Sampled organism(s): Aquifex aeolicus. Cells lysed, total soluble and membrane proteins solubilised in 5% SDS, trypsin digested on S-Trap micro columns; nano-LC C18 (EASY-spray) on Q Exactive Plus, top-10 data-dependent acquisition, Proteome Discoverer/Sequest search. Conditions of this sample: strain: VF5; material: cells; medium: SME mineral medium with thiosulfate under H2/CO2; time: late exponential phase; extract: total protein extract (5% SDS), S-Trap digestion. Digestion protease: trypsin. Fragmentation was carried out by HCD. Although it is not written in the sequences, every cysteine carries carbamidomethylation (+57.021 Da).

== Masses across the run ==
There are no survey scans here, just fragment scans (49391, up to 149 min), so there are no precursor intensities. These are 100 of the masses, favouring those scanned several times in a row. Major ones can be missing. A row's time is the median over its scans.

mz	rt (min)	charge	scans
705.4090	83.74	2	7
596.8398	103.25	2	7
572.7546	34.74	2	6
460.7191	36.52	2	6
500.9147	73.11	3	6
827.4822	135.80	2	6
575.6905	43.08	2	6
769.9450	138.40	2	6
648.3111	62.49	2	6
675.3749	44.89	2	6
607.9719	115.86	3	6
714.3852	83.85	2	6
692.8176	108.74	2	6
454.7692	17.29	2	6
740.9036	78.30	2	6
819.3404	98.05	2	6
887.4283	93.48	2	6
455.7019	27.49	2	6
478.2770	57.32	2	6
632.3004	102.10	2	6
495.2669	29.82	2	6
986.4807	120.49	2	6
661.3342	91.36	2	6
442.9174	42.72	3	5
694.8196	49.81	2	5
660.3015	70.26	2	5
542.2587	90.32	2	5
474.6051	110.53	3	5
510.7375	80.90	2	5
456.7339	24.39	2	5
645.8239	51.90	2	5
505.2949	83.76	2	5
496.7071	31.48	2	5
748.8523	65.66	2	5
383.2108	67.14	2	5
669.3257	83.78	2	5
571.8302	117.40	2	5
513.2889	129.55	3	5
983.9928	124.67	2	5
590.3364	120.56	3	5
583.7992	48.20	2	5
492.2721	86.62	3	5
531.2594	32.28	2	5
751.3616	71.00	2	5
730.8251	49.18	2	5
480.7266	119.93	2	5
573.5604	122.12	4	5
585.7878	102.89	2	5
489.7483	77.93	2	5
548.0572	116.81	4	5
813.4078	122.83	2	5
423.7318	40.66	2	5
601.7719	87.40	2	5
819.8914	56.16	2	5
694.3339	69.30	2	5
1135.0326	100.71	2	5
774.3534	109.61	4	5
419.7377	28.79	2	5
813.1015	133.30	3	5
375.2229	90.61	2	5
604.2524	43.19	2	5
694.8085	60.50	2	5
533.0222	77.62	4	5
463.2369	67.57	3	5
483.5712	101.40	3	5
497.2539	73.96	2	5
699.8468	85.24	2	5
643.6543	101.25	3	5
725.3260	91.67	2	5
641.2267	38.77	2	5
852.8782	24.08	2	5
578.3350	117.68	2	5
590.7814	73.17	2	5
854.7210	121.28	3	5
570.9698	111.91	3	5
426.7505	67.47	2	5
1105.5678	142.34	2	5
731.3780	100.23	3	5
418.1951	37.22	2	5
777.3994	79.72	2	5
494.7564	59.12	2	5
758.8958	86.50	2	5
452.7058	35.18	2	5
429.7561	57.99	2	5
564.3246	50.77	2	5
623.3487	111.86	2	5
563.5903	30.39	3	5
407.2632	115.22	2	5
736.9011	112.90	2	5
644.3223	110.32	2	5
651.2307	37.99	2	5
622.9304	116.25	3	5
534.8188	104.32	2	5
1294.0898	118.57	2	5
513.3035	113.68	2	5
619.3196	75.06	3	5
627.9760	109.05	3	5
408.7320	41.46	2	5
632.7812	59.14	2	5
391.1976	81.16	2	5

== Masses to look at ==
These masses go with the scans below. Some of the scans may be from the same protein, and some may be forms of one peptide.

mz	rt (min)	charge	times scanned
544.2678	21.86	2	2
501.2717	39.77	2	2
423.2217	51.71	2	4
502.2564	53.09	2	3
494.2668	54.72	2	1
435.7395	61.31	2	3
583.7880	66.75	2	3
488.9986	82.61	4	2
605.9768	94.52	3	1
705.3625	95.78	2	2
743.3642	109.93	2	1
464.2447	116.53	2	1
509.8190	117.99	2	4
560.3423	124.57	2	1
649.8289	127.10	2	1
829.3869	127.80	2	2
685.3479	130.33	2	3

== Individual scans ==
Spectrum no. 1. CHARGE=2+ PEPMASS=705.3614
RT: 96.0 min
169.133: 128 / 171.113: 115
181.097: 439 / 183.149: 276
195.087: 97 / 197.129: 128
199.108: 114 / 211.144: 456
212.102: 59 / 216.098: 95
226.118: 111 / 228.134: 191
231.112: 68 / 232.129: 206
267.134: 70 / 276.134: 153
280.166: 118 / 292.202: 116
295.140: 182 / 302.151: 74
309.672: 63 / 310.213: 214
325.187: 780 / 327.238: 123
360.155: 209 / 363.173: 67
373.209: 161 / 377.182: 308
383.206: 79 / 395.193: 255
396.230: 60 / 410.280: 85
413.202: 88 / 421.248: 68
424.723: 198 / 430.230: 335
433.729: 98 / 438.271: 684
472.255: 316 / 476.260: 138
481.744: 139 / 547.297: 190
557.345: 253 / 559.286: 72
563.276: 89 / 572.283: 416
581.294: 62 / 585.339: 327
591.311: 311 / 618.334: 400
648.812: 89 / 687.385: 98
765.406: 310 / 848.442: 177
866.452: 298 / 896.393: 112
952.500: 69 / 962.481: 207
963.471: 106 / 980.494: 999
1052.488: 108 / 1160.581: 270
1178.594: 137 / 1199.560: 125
Suggested sequence: HGPAIAAFTNPTVN
Confidence: almost certain
Protein: Glutamine synthetase (glnA, O66514)
Labelled peaks: 195.087 (b2) | 226.118 (internal GPA) | 232.129 (y2) | 309.672 (b7(2+)) | 363.173 (b4) | 383.206 (b8(2+)) | 413.202 (y4-NH3) | 424.723 (b9-H2O(2+)) | 430.230 (y4) | 433.729 (b9(2+)) | 476.260 (b5) | 481.744 (b10-H2O(2+)) | 547.297 (b6) | 581.294 (b12-NH3(2+)) | 618.334 (b7) | 765.406 (b8) | 848.442 (b9-H2O) | 866.452 (b9) | 952.500 (a10) | 962.481 (b10-H2O) | 963.471 (b10-NH3) | 980.494 (b10) | 1160.581 (b12-H2O) | 1178.594 (b12)

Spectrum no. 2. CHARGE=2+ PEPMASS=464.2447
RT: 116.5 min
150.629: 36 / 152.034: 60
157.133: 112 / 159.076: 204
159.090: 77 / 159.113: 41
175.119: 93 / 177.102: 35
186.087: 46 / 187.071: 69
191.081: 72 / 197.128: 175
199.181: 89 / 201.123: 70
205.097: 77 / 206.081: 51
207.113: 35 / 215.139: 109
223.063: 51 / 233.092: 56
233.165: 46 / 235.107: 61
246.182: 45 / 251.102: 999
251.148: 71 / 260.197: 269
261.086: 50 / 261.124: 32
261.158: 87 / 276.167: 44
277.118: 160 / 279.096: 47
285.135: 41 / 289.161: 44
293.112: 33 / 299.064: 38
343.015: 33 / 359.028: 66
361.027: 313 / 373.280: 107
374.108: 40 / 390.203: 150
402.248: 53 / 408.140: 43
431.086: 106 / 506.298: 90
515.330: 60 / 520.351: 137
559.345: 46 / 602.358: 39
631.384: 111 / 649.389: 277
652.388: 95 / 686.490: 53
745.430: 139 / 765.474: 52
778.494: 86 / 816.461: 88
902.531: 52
Suggested sequence: DYEFLLK
Confidence: highly likely
Protein: Glutamine synthetase (glnA, O66514)
Labelled peaks: 251.102 (a2) | 260.197 (y2) | 261.086 (b2-H2O) | 279.096 (b2) | 373.280 (y3) | 390.203 (internal EFL) | 408.140 (b3) | 520.351 (y4) | 631.384 (y5-H2O) | 649.389 (y5)

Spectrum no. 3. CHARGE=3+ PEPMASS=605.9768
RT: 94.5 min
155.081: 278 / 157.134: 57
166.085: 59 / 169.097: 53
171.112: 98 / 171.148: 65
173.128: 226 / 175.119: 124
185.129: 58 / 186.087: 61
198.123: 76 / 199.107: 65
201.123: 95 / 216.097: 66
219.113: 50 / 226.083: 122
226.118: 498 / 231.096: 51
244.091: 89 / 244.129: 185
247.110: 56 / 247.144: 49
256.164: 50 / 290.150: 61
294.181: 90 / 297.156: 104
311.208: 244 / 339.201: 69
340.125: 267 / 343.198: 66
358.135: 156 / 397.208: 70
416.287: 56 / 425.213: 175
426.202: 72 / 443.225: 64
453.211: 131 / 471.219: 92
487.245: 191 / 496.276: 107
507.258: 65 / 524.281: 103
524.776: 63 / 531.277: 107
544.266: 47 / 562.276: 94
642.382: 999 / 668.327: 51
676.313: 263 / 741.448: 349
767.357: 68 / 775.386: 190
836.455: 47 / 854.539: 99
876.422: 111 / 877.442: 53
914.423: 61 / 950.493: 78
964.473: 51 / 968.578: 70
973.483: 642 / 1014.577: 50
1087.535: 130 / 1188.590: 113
Suggested sequence: GPAIAAFTNPTVNSYHR
Confidence: almost certain
Protein: Glutamine synthetase (glnA, O66514)
Labelled peaks: 155.081 (b2) | 175.119 (y1) | 198.123 (a3) | 226.118 (b3) | 256.164 (internal AIA) | 290.150 (internal AAF) | 311.208 (a4) | 339.201 (b4) | 487.245 (y8(2+)) | 544.266 (y9(2+)) | 562.276 (y4) | 668.327 (y11(2+)) | 676.313 (y5) | 775.386 (y6) | 876.422 (y7) | 973.483 (y8) | 1087.535 (y9) | 1188.590 (y10)

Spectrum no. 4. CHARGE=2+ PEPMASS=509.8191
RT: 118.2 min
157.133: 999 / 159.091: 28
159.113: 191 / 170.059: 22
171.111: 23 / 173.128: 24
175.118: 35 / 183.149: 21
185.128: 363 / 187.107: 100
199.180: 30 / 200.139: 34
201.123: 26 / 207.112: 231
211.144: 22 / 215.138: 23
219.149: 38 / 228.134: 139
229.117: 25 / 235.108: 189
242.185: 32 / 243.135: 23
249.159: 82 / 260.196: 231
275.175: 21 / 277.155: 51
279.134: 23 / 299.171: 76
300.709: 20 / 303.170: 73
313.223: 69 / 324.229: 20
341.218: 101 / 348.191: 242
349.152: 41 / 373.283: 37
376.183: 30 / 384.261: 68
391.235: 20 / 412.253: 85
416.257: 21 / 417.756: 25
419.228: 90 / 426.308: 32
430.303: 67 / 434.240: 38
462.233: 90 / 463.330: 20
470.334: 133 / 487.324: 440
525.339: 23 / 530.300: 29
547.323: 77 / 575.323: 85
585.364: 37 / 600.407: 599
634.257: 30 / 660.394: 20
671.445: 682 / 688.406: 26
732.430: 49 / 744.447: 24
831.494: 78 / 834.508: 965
Suggested sequence: ALYAIGGILK
Confidence: almost certain
Protein: Glutamine synthetase (glnA, O66514)
Labelled peaks: 157.133 (a2) | 171.111 (internal IG) | 185.128 (b2) | 207.112 (internal YA-CO) | 228.134 (internal IGG) | 235.108 (internal YA) | 242.185 (y2-H2O) | 249.159 (internal LY-CO) | 260.196 (y2) | 277.155 (internal LY) | 299.171 (internal AIGG) | 300.709 (y6(2+)) | 341.218 (internal IGGI) | 348.191 (b3) | 373.283 (y3) | 391.235 (a4) | 417.756 (y8(2+)) | 419.228 (b4) | 430.303 (y4) | 487.324 (y5) | 600.407 (y6) | 671.445 (y7) | 834.508 (y8)

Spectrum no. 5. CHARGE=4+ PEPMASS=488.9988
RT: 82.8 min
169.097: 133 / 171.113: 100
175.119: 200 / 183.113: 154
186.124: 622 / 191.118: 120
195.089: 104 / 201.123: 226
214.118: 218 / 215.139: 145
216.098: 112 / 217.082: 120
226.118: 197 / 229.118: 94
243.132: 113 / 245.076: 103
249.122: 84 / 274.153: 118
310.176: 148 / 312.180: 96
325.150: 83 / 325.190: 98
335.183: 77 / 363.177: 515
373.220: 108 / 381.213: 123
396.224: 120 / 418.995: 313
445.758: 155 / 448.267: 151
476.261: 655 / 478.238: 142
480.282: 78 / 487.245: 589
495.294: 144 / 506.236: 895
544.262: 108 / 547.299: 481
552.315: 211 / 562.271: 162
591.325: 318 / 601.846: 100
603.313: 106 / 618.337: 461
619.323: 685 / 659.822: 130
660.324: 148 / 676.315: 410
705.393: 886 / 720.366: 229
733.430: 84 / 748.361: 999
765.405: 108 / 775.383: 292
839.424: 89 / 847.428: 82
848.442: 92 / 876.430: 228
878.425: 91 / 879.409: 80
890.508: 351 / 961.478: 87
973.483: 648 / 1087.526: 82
Compared with scan 3, the neutral mass is about 137.06 Da heavier. Recurring here: scan 3's y4, y5, y6, y7, y8, y8(2+), y9 and y9(2+). Moved by the same mass: scan 3's b3 to 363.177 (b4 here), b4 to 476.261 (b5 here).
Suggested sequence: HGPAIAAFTNPTVNSYHR
Confidence: almost certain
Protein: Glutamine synthetase (glnA, O66514)
Labelled peaks: 175.119 (y1) | 195.089 (b2) | 226.118 (internal GPA) | 274.153 (b6(2+)) | 312.180 (y2) | 335.183 (a4) | 363.177 (b4) | 448.267 (a5) | 476.261 (b5) | 478.238 (y8-H2O(2+)) | 487.245 (y8(2+)) | 544.262 (y9(2+)) | 547.299 (b6) | 562.271 (y4) | 618.337 (b7) | 676.315 (y5) | 765.405 (b8) | 775.383 (y6) | 848.442 (b9-H2O) | 876.430 (y7) | 973.483 (y8) | 1087.526 (y9)

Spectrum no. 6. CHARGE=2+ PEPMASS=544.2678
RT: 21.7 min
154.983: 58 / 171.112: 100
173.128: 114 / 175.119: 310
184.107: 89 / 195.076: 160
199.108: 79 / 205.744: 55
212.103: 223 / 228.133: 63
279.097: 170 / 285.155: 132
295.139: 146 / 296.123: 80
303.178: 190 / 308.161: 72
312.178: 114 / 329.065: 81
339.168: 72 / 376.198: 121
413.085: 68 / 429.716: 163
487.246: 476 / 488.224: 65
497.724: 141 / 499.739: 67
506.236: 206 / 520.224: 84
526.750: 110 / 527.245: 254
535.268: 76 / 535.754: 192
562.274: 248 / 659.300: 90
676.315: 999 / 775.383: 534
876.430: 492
Against scan 3, this peptide measures about 728.39 Da lighter. Shared peaks include scan 3's y1, y4, y5, y6, y7 and y8(2+).
Suggested sequence: NPTVNSYHR
Confidence: almost certain
Protein: Glutamine synthetase (glnA, O66514)
Labelled peaks: 171.112 (internal PT-CO) | 175.119 (y1) | 184.107 (a2) | 195.076 (b2-NH3) | 199.108 (internal PT) | 212.103 (b2) | 285.155 (a3) | 295.139 (b3-H2O) | 296.123 (b3-NH3) | 312.178 (y2) | 429.716 (y7-H2O(2+)) | 487.246 (y8(2+)) | 535.268 (prec-H2O(2+)) | 535.754 (prec-NH3(2+)) | 562.274 (y4) | 676.315 (y5) | 775.383 (y6) | 876.430 (y7)

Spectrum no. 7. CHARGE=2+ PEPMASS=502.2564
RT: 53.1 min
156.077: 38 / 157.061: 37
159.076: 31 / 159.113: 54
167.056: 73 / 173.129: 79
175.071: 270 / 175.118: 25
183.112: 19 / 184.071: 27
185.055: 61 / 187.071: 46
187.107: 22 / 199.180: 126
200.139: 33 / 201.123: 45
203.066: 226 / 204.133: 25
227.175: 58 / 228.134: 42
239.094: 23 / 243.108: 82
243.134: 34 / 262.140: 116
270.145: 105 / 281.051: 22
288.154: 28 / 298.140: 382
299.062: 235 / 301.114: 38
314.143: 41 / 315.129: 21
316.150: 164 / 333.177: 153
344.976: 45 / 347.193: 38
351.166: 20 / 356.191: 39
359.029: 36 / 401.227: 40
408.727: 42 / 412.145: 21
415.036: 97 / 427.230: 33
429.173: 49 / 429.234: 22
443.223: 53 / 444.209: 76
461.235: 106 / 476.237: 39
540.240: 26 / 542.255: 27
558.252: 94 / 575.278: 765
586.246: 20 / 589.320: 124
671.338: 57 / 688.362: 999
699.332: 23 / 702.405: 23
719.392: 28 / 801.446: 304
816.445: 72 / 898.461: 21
Suggested sequence: DSLLNQADK
Confidence: almost certain
Protein: Glutamine synthetase (glnA, O66514)
Labelled peaks: 159.076 (internal AD-CO) | 173.129 (internal SL-CO) | 175.071 (a2) | 183.112 (internal SL-H2O) | 185.055 (b2-H2O) | 187.071 (internal AD) | 199.180 (internal LL-CO) | 200.139 (internal LN-CO) | 201.123 (internal SL) | 203.066 (b2) | 227.175 (internal LL) | 228.134 (internal LN) | 243.108 (internal NQ) | 262.140 (y2) | 288.154 (a3) | 298.140 (b3-H2O) | 314.143 (internal NQA) | 315.129 (internal QAD) | 316.150 (b3) | 333.177 (y3) | 356.191 (internal LNQ) | 401.227 (y7(2+)) | 427.230 (internal LNQA) | 429.173 (internal NQAD) | 429.234 (b4) | 443.223 (y4-H2O) | 444.209 (y4-NH3) | 461.235 (y4) | 558.252 (y5-NH3) | 575.278 (y5) | 671.338 (b6) | 688.362 (y6) | 801.446 (y7)

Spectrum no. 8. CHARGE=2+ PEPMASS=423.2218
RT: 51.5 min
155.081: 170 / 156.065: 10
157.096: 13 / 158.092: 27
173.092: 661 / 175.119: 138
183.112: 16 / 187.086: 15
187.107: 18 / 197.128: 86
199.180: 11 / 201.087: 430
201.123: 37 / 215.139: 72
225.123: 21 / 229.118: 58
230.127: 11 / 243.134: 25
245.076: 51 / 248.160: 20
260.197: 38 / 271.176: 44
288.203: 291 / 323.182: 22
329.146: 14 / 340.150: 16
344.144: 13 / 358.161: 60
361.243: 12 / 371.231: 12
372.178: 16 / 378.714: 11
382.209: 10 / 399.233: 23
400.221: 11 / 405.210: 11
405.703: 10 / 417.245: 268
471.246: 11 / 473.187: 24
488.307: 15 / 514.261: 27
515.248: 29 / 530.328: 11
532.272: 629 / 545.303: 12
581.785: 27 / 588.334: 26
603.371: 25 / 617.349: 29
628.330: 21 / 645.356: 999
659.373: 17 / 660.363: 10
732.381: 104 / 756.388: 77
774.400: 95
Suggested sequence: AEIDELR
Confidence: almost certain
Protein: Glutamine synthetase (glnA, O66514)
Labelled peaks: 158.092 (y1-NH3) | 173.092 (a2) | 175.119 (y1) | 201.087 (b2) | 201.123 (internal ID-CO) | 215.139 (internal EI-CO) | 225.123 (internal EI-H2O) | 229.118 (internal ID) | 243.134 (internal EI) | 245.076 (internal DE) | 271.176 (y2-NH3) | 288.203 (y2) | 323.182 (y5(2+)) | 340.150 (internal EID-H2O) | 358.161 (internal EID) | 399.233 (y3-H2O) | 400.221 (y3-NH3) | 417.245 (y3) | 471.246 (internal IDEL) | 514.261 (y4-H2O) | 515.248 (y4-NH3) | 532.272 (y4) | 628.330 (y5-NH3) | 645.356 (y5) | 756.388 (y6-H2O) | 774.400 (y6)

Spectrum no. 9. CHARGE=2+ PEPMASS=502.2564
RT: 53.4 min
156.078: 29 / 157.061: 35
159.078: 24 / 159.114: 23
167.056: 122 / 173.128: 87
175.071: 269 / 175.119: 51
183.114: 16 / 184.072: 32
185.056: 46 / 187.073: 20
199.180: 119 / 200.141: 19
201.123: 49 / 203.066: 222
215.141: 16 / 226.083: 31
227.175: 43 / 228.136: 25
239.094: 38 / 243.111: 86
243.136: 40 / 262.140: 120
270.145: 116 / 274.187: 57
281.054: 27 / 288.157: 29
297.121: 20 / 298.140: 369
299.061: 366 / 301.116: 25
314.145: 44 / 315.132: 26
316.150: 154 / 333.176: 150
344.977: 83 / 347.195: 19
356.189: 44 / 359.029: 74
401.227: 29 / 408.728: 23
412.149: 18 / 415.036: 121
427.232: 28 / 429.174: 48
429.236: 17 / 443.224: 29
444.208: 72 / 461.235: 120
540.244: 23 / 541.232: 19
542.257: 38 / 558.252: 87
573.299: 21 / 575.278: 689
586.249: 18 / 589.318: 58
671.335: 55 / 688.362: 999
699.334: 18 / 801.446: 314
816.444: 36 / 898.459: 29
Same precursor as scan 7 and at about the same time. The peaks in common include scan 7's b6, y2, y3, y4, y5, y6, y7 and y7(2+).
Suggested sequence: DSLLNQADK
Confidence: almost certain
Protein: Glutamine synthetase (glnA, O66514)
Labelled peaks: 159.078 (internal AD-CO) | 173.128 (internal SL-CO) | 175.071 (a2) | 183.114 (internal SL-H2O) | 185.056 (b2-H2O) | 187.073 (internal AD) | 199.180 (internal LL-CO) | 200.141 (internal LN-CO) | 201.123 (internal SL) | 203.066 (b2) | 227.175 (internal LL) | 228.136 (internal LN) | 243.111 (internal NQ) | 262.140 (y2) | 288.157 (a3) | 298.140 (b3-H2O) | 314.145 (internal NQA) | 315.132 (internal QAD) | 316.150 (b3) | 333.176 (y3) | 401.227 (y7(2+)) | 427.232 (internal LNQA) | 429.174 (internal NQAD) | 429.236 (b4) | 443.224 (y4-H2O) | 444.208 (y4-NH3) | 461.235 (y4) | 558.252 (y5-NH3) | 575.278 (y5) | 671.335 (b6) | 688.362 (y6) | 801.446 (y7)

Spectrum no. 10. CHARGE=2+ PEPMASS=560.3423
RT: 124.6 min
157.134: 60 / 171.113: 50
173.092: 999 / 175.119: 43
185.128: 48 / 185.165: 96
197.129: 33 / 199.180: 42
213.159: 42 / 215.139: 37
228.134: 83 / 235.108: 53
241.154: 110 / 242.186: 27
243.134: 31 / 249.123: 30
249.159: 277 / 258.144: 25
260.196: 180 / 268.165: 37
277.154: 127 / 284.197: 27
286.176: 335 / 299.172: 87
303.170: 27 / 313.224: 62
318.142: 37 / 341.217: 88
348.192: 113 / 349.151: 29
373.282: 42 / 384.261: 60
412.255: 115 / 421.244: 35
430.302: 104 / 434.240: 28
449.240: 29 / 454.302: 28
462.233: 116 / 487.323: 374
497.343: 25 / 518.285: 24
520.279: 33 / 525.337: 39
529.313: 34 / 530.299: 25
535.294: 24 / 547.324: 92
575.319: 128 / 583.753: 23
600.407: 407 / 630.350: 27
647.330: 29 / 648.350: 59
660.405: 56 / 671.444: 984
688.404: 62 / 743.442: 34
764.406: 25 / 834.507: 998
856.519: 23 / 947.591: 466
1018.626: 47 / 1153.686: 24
Against scan 4, this peptide measures about 101.05 Da heavier. Recurring here: that scan's y2, y3, y4, y5, y6, y7 and y8. Moved by the same mass: that scan's b2 to 286.176 (b3 here), b3 to 449.240 (b4 here), b4 to 520.279 (b5 here).
Suggested sequence: TALYAIGGILK
Confidence: almost certain
Protein: Glutamine synthetase (glnA, O66514)
Labelled peaks: 157.134 (internal AL-CO) | 171.113 (internal IG) | 173.092 (b2) | 185.128 (internal AL) | 228.134 (internal IGG) | 235.108 (internal YA) | 242.186 (y2-H2O) | 249.159 (internal LY-CO) | 260.196 (y2) | 268.165 (b3-H2O) | 277.154 (internal LY) | 284.197 (internal GIL) | 286.176 (b3) | 299.172 (internal AIGG) | 341.217 (internal IGGI) | 348.192 (internal ALY) | 373.282 (y3) | 421.244 (a4) | 430.302 (y4) | 449.240 (b4) | 487.323 (y5) | 520.279 (b5) | 600.407 (y6) | 671.444 (y7) | 834.507 (y8) | 947.591 (y9) | 1018.626 (y10)
Another precursor seems to contribute: LVEIAPSLILTPEKR, 3+, precursor 560.34. Ions: 175.119 (y1) | 213.159 (b2) | 529.313 (y4) | 743.442 (y6) | 856.519 (y7) | 1153.686 (y10)

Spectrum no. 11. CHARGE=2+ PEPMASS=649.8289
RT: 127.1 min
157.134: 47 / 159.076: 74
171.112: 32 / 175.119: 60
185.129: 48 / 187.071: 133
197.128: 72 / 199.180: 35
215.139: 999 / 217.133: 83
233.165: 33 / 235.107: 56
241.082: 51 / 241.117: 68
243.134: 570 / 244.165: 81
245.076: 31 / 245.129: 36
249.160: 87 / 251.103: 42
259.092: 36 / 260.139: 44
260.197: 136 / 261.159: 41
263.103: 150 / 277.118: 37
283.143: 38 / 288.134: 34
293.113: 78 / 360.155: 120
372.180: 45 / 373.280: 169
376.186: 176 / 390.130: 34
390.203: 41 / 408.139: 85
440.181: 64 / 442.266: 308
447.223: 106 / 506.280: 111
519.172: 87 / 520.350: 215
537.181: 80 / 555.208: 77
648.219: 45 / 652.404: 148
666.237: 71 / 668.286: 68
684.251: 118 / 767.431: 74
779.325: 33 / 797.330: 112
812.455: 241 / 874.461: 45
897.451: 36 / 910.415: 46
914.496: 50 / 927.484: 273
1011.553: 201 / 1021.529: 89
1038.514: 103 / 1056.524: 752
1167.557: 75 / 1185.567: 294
Relative to scan 2, the neutral mass is about 371.17 Da heavier. Shared peaks include that scan's y2, y3 and y4.
Suggested sequence: LEEDYEFLLK
Confidence: almost certain
Protein: Glutamine synthetase (glnA, O66514)
Labelled peaks: 215.139 (a2) | 233.165 (internal FL-CO) | 241.082 (internal EE-H2O) | 243.134 (b2) | 245.076 (internal ED) | 259.092 (internal EE) | 260.197 (y2) | 261.159 (internal FL) | 277.118 (internal EF) | 293.113 (internal YE) | 372.180 (b3) | 373.280 (y3) | 390.130 (internal EDY-H2O) | 390.203 (internal EFL) | 408.139 (internal EDY) | 440.181 (internal YEF) | 520.350 (y4) | 537.181 (internal EEDY) | 555.208 (internal DYEF) | 812.455 (y6) | 927.484 (y7) | 1038.514 (y8-H2O) | 1056.524 (y8) | 1167.557 (y9-H2O) | 1185.567 (y9)

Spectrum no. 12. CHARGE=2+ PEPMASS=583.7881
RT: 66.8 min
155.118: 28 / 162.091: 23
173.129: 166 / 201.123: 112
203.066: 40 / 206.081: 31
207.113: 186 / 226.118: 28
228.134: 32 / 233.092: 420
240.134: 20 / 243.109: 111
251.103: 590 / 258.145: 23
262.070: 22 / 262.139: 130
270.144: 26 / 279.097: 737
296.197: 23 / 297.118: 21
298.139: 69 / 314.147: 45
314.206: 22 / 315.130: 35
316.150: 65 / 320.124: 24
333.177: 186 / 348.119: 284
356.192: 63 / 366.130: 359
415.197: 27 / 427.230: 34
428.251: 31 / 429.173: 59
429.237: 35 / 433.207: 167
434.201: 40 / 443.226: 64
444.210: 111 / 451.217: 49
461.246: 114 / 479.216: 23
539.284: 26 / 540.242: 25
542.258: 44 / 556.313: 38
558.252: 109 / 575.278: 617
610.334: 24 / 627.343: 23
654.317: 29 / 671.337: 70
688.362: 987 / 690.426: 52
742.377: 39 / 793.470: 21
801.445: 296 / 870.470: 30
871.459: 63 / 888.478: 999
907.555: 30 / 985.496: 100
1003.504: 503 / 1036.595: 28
Compared with scan 7, this peptide measures about 163.06 Da heavier. Recurring here: scan 7's y2, y3, y5, y6 and y7. Moved by the same mass: scan 7's b2 to 366.130 (b3 here), b3 to 479.216 (b4 here).
Suggested sequence: YDSLLNQADK
Confidence: almost certain
Protein: Glutamine synthetase (glnA, O66514)
Labelled peaks: 173.129 (internal SL-CO) | 201.123 (internal SL) | 203.066 (internal DS) | 228.134 (internal LN) | 243.109 (internal NQ) | 251.103 (a2) | 262.139 (y2) | 279.097 (b2) | 296.197 (internal SLL-H2O) | 314.147 (internal NQA) | 314.206 (internal SLL) | 315.130 (internal QAD) | 316.150 (y3-NH3) | 333.177 (y3) | 348.119 (b3-H2O) | 356.192 (internal LNQ) | 366.130 (b3) | 427.230 (internal LNQA) | 428.251 (internal SLLN) | 429.173 (internal NQAD) | 429.237 (internal DSLL) | 443.226 (y4-H2O) | 444.210 (y4-NH3) | 451.217 (a4) | 479.216 (b4) | 558.252 (y5-NH3) | 575.278 (y5) | 671.337 (y6-NH3) | 688.362 (y6) | 801.445 (y7) | 870.470 (y8-H2O) | 871.459 (y8-NH3) | 888.478 (y8) | 985.496 (y9-H2O) | 1003.504 (y9)

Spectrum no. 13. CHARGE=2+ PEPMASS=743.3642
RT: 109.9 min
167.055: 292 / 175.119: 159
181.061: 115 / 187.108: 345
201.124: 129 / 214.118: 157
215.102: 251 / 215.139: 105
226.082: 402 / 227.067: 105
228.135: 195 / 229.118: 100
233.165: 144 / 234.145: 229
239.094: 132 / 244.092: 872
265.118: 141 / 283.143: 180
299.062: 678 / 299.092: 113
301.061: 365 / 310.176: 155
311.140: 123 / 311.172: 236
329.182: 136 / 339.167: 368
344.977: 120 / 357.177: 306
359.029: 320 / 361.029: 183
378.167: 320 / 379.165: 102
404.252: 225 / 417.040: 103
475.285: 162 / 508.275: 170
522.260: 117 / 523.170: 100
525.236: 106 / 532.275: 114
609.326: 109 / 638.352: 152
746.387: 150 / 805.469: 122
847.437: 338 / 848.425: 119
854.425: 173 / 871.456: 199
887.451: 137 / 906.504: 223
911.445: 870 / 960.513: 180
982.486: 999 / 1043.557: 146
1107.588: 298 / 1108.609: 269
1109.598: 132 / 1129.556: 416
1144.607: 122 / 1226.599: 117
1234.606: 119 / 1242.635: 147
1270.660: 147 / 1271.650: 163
Suggested sequence: ENLFAGSEYAGLSK
Confidence: almost certain
Protein: Glutamine synthetase (glnA, O66514)
Labelled peaks: 226.082 (b2-H2O) | 227.067 (b2-NH3) | 234.145 (y2) | 244.092 (b2) | 329.182 (a3) | 339.167 (b3-H2O) | 357.177 (b3) | 404.252 (y4) | 475.285 (y5) | 638.352 (y6) | 854.425 (y8) | 911.445 (y9) | 982.486 (y10) | 1129.556 (y11) | 1242.635 (y12)

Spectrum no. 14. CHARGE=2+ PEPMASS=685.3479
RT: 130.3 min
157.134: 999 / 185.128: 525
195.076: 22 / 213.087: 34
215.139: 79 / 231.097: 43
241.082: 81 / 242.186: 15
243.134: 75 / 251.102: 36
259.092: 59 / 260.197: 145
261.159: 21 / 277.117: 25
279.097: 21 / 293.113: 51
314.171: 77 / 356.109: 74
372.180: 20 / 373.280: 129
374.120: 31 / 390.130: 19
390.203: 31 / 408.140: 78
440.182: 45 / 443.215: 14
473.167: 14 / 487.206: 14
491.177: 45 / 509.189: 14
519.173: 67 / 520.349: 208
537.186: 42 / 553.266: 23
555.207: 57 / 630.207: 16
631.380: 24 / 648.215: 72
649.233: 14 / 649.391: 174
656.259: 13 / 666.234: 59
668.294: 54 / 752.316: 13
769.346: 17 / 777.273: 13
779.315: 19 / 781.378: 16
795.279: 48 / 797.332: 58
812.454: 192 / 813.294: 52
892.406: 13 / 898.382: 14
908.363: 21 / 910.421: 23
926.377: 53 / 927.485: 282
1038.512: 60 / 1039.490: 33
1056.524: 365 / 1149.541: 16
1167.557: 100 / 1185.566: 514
Compared with scan 11, this peptide measures about 71.04 Da heavier. The peaks in common include scan 11's y2, y3, y4, y6, y7, y8 and y9. Moved by the same mass: that scan's b2 to 314.171 (b3 here), b3 to 443.215 (b4 here).
Suggested sequence: ALEEDYEFLLK
Confidence: almost certain
Protein: Glutamine synthetase (glnA, O66514)
Labelled peaks: 157.134 (a2) | 185.128 (b2) | 215.139 (internal LE-CO) | 231.097 (internal EE-CO) | 241.082 (internal EE-H2O) | 242.186 (y2-H2O) | 243.134 (internal LE) | 251.102 (internal DY-CO) | 259.092 (internal EE) | 260.197 (y2) | 261.159 (internal FL) | 277.117 (internal EF) | 279.097 (internal DY) | 293.113 (internal YE) | 314.171 (b3) | 356.109 (internal EED-H2O) | 373.280 (y3) | 374.120 (internal EED) | 390.130 (internal EDY-H2O) | 390.203 (internal EFL) | 408.140 (internal EDY) | 440.182 (internal YEF) | 443.215 (b4) | 487.206 (internal LEED) | 520.349 (y4) | 537.186 (internal EEDY) | 553.266 (internal YEFL) | 555.207 (internal DYEF) | 631.380 (y5-H2O) | 649.391 (y5) | 812.454 (y6) | 927.485 (y7) | 1038.512 (y8-H2O) | 1039.490 (y8-NH3) | 1056.524 (y8) | 1167.557 (y9-H2O) | 1185.566 (y9)

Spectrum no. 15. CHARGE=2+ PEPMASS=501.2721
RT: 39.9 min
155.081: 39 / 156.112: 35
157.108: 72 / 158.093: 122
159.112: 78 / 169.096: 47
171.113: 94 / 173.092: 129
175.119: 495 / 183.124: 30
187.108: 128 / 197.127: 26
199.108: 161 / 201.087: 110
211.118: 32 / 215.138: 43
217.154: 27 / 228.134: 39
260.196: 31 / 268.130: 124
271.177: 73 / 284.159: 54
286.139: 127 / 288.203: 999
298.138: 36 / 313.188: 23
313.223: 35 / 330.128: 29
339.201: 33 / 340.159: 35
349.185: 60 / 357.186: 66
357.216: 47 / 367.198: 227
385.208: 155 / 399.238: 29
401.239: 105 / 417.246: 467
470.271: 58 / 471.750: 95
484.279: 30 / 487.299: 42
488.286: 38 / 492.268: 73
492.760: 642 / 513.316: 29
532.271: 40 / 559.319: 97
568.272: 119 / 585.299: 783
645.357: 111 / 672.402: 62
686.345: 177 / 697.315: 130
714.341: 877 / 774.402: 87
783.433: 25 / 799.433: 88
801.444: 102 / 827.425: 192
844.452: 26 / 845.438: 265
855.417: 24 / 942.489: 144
Against scan 8, this peptide measures about 156.10 Da heavier. Recurring here: that scan's y1, y2, y3, y4, y5 and y6. Shifted by that mass: scan 8's b2 to 357.186 (b3 here).
Suggested sequence: RAEIDELR
Confidence: almost certain
Protein: Glutamine synthetase (glnA, O66514)
Labelled peaks: 157.108 (y1-H2O) | 158.093 (y1-NH3) | 173.092 (internal AE-CO) | 175.119 (y1) | 201.087 (internal AE) | 211.118 (b2-NH3) | 271.177 (y2-NH3) | 288.203 (y2) | 340.159 (b3-NH3) | 357.186 (b3) | 399.238 (y3-H2O) | 417.246 (y3) | 470.271 (b4) | 492.268 (prec-H2O(2+)) | 492.760 (prec-NH3(2+)) | 532.271 (y4) | 568.272 (b5-NH3) | 585.299 (b5) | 645.357 (y5) | 686.345 (a6) | 697.315 (b6-NH3) | 714.341 (b6) | 774.402 (y6) | 799.433 (a7) | 827.425 (b7) | 845.438 (y7)

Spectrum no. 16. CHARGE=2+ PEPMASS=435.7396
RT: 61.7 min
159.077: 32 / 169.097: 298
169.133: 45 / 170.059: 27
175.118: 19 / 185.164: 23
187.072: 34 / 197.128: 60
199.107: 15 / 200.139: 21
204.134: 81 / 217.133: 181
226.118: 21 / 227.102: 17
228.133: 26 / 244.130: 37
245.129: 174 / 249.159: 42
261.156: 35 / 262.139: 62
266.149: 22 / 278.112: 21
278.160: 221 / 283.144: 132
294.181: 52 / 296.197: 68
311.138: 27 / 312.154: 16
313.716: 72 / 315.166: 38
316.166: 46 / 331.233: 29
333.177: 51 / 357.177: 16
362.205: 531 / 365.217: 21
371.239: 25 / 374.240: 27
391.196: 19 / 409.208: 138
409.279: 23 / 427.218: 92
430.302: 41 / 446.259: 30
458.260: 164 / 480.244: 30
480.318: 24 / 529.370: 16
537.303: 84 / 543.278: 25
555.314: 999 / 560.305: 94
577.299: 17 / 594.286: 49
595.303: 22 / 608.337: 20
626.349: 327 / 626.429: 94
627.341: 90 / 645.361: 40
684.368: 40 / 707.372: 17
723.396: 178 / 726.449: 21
Suggested sequence: FPAPPVDK
Confidence: almost certain
Protein: Glutamine synthetase (glnA, O66514)
Labelled peaks: 169.097 (internal PA) | 169.133 (internal PV-CO) | 197.128 (internal PV) | 217.133 (a2) | 244.130 (y2-H2O) | 245.129 (b2) | 262.139 (y2) | 266.149 (internal PAP) | 278.160 (y5(2+)) | 294.181 (internal PPV) | 312.154 (internal PVD) | 316.166 (b3) | 362.205 (y7(2+)) | 365.217 (internal APPV) | 409.208 (internal PPVD) | 458.260 (y4) | 537.303 (y5-H2O) | 555.314 (y5) | 577.299 (internal PAPPVD) | 608.337 (y6-H2O) | 626.349 (y6) | 723.396 (y7)

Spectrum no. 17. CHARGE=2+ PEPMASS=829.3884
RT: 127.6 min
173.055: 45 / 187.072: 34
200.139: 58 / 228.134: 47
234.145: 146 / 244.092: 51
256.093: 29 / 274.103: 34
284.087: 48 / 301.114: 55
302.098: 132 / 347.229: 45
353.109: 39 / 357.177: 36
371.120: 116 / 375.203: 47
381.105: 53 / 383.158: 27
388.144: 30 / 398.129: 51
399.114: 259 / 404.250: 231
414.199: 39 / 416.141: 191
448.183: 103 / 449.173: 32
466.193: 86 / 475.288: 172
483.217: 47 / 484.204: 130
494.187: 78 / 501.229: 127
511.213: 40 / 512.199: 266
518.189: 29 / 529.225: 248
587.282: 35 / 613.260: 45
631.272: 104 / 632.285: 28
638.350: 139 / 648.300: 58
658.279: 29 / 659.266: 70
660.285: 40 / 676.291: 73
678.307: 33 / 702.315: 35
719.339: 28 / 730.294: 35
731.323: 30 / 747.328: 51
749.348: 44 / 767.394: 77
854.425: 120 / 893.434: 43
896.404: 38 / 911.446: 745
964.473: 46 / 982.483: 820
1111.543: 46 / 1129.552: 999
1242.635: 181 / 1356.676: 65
Against scan 13, this peptide measures about 172.05 Da heavier. The peaks in common include scan 13's y4, y5, y6, y8, y9, y10, y11 and y12. Shifted by that mass: scan 13's b2 to 416.141 (b4 here), b3 to 529.225 (b5 here).
Suggested sequence: N(+0.98)GENLFAGSEYAGLSK
Confidence: highly likely
Protein: Glutamine synthetase (glnA, O66514)
Labelled peaks: 173.055 (b2) | 187.072 (internal GE) | 200.139 (internal NL-CO) | 228.134 (internal NL) | 234.145 (y2) | 244.092 (internal EN) | 274.103 (a3) | 284.087 (b3-H2O) | 301.114 (internal GEN) | 302.098 (b3) | 347.229 (y3) | 357.177 (internal ENL) | 375.203 (internal NLF) | 388.144 (a4) | 398.129 (b4-H2O) | 399.114 (b4-NH3) | 404.250 (y4) | 414.199 (internal GENL) | 416.141 (b4) | 475.288 (y5) | 501.229 (a5) | 511.213 (b5-H2O) | 512.199 (b5-NH3) | 529.225 (b5) | 638.350 (y6) | 648.300 (a6) | 658.279 (b6-H2O) | 659.266 (b6-NH3) | 676.291 (b6) | 719.339 (a7) | 747.328 (b7) | 767.394 (y7) | 854.425 (y8) | 893.434 (y9-H2O) | 911.446 (y9) | 964.473 (y10-H2O) | 982.483 (y10) | 1111.543 (y11-H2O) | 1129.552 (y11) | 1242.635 (y12) | 1356.676 (y13)

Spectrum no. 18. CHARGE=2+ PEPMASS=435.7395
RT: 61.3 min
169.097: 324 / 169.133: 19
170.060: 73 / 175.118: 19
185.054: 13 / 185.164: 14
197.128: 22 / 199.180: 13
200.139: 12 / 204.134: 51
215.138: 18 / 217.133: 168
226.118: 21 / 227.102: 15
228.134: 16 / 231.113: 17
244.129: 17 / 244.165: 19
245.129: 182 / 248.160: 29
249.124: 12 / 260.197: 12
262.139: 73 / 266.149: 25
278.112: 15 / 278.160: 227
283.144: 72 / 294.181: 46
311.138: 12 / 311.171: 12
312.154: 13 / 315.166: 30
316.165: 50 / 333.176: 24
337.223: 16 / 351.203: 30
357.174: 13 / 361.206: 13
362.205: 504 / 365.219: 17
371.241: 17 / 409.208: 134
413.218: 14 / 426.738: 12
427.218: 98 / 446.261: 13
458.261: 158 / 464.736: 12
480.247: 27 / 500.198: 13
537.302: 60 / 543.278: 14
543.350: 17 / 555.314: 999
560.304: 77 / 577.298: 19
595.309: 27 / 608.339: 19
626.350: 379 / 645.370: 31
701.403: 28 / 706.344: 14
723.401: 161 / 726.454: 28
Same precursor as scan 16 and at about the same time. The peaks in common include that scan's b3, y2, y4, y5, y5(2+), y6, y7 and y7(2+).
Suggested sequence: FPAPPVDK
Confidence: almost certain
Protein: Glutamine synthetase (glnA, O66514)
Labelled peaks: 169.097 (internal PA) | 169.133 (internal PV-CO) | 197.128 (internal PV) | 217.133 (a2) | 244.129 (y2-H2O) | 245.129 (b2) | 262.139 (y2) | 266.149 (internal PAP) | 278.160 (y5(2+)) | 294.181 (internal PPV) | 312.154 (internal PVD) | 316.165 (b3) | 361.206 (y3) | 362.205 (y7(2+)) | 365.219 (internal APPV) | 409.208 (internal PPVD) | 413.218 (b4) | 426.738 (prec-H2O(2+)) | 458.261 (y4) | 537.302 (y5-H2O) | 555.314 (y5) | 577.298 (internal PAPPVD) | 608.339 (y6-H2O) | 626.350 (y6) | 723.401 (y7)

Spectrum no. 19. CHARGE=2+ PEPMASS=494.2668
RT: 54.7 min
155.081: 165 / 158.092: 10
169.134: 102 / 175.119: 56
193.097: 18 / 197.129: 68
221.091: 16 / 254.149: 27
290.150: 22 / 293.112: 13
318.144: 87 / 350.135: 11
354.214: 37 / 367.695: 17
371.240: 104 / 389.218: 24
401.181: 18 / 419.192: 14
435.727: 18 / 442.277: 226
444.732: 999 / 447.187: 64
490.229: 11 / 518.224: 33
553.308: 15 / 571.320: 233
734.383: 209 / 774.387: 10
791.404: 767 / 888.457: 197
Suggested sequence: VPGYEAPVR
Confidence: almost certain
Protein: Glutamine synthetase (glnA, O66514)
Labelled peaks: 155.081 (internal PG) | 158.092 (y1-NH3) | 169.134 (a2) | 175.119 (y1) | 193.097 (internal GY-CO) | 197.129 (b2) | 221.091 (internal GY) | 254.149 (b3) | 293.112 (internal YE) | 318.144 (internal PGY) | 350.135 (internal GYE) | 354.214 (y3-NH3) | 367.695 (y6(2+)) | 371.240 (y3) | 435.727 (y8-H2O(2+)) | 442.277 (y4) | 444.732 (y8(2+)) | 447.187 (internal PGYE) | 518.224 (internal PGYEA) | 553.308 (y5-H2O) | 571.320 (y5) | 734.383 (y6) | 791.404 (y7) | 888.457 (y8)

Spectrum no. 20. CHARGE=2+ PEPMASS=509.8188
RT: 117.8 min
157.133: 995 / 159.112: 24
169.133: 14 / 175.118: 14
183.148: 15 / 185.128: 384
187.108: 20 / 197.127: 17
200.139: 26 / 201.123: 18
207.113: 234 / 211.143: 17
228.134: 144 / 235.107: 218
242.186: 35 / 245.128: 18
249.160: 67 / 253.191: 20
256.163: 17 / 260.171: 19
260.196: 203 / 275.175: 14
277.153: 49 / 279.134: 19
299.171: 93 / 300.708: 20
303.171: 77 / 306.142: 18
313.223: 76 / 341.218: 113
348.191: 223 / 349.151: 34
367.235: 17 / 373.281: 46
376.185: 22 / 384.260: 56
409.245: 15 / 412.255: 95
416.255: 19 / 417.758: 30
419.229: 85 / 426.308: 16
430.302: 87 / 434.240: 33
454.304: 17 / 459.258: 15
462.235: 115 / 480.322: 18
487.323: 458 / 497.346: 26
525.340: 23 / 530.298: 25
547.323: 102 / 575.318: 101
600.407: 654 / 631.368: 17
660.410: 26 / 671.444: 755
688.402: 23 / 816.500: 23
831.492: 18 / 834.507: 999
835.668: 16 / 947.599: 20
Same precursor as scan 4 and at about the same time. Shared peaks include scan 4's y3, y4, y5, y6, y6(2+), y7, y8 and y8(2+).
Suggested sequence: ALYAIGGILK
Confidence: almost certain
Protein: Glutamine synthetase (glnA, O66514)
Labelled peaks: 157.133 (a2) | 185.128 (b2) | 207.113 (internal YA-CO) | 228.134 (internal IGG) | 235.107 (internal YA) | 242.186 (y2-H2O) | 249.160 (internal LY-CO) | 260.196 (y2) | 277.153 (internal LY) | 299.171 (internal AIGG) | 300.708 (y6(2+)) | 341.218 (internal IGGI) | 348.191 (b3) | 373.281 (y3) | 409.245 (y8-NH3(2+)) | 417.758 (y8(2+)) | 419.229 (b4) | 430.302 (y4) | 487.323 (y5) | 600.407 (y6) | 671.444 (y7) | 834.507 (y8) | 947.599 (y9)

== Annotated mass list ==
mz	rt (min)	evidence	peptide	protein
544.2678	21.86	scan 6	NPTVNSYHR	glnA
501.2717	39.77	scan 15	RAEIDELR	glnA
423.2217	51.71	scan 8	AEIDELR	glnA
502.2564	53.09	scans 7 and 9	DSLLNQADK	glnA
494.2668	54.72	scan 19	VPGYEAPVR	glnA
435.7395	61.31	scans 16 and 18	FPAPPVDK	glnA
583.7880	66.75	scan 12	YDSLLNQADK	glnA
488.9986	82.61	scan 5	HGPAIAAFTNPTVNSYHR	glnA
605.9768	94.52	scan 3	GPAIAAFTNPTVNSYHR	glnA
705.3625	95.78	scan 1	HGPAIAAFTNPTVN	glnA
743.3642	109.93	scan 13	ENLFAGSEYAGLSK	glnA
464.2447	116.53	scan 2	DYEFLLK	glnA
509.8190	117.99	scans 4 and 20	ALYAIGGILK	glnA
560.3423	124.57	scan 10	TALYAIGGILK	glnA
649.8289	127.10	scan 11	LEEDYEFLLK	glnA
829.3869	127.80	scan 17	N(+0.98)GENLFAGSEYAGLSK	glnA
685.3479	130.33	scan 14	ALEEDYEFLLK	glnA

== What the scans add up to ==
- Scans 1, 2, 3, 4, 5, 6, 7, 8, 9, 10, 11, 12, 13, 14, 15, 16, 17, 18, 19 and 20: 17 peptides of Glutamine synthetase (glnA, O66514). These scans cover residues 180-187, 225-234, 277-321, 323-331, 421-431 and 448-455 of its 469 residues.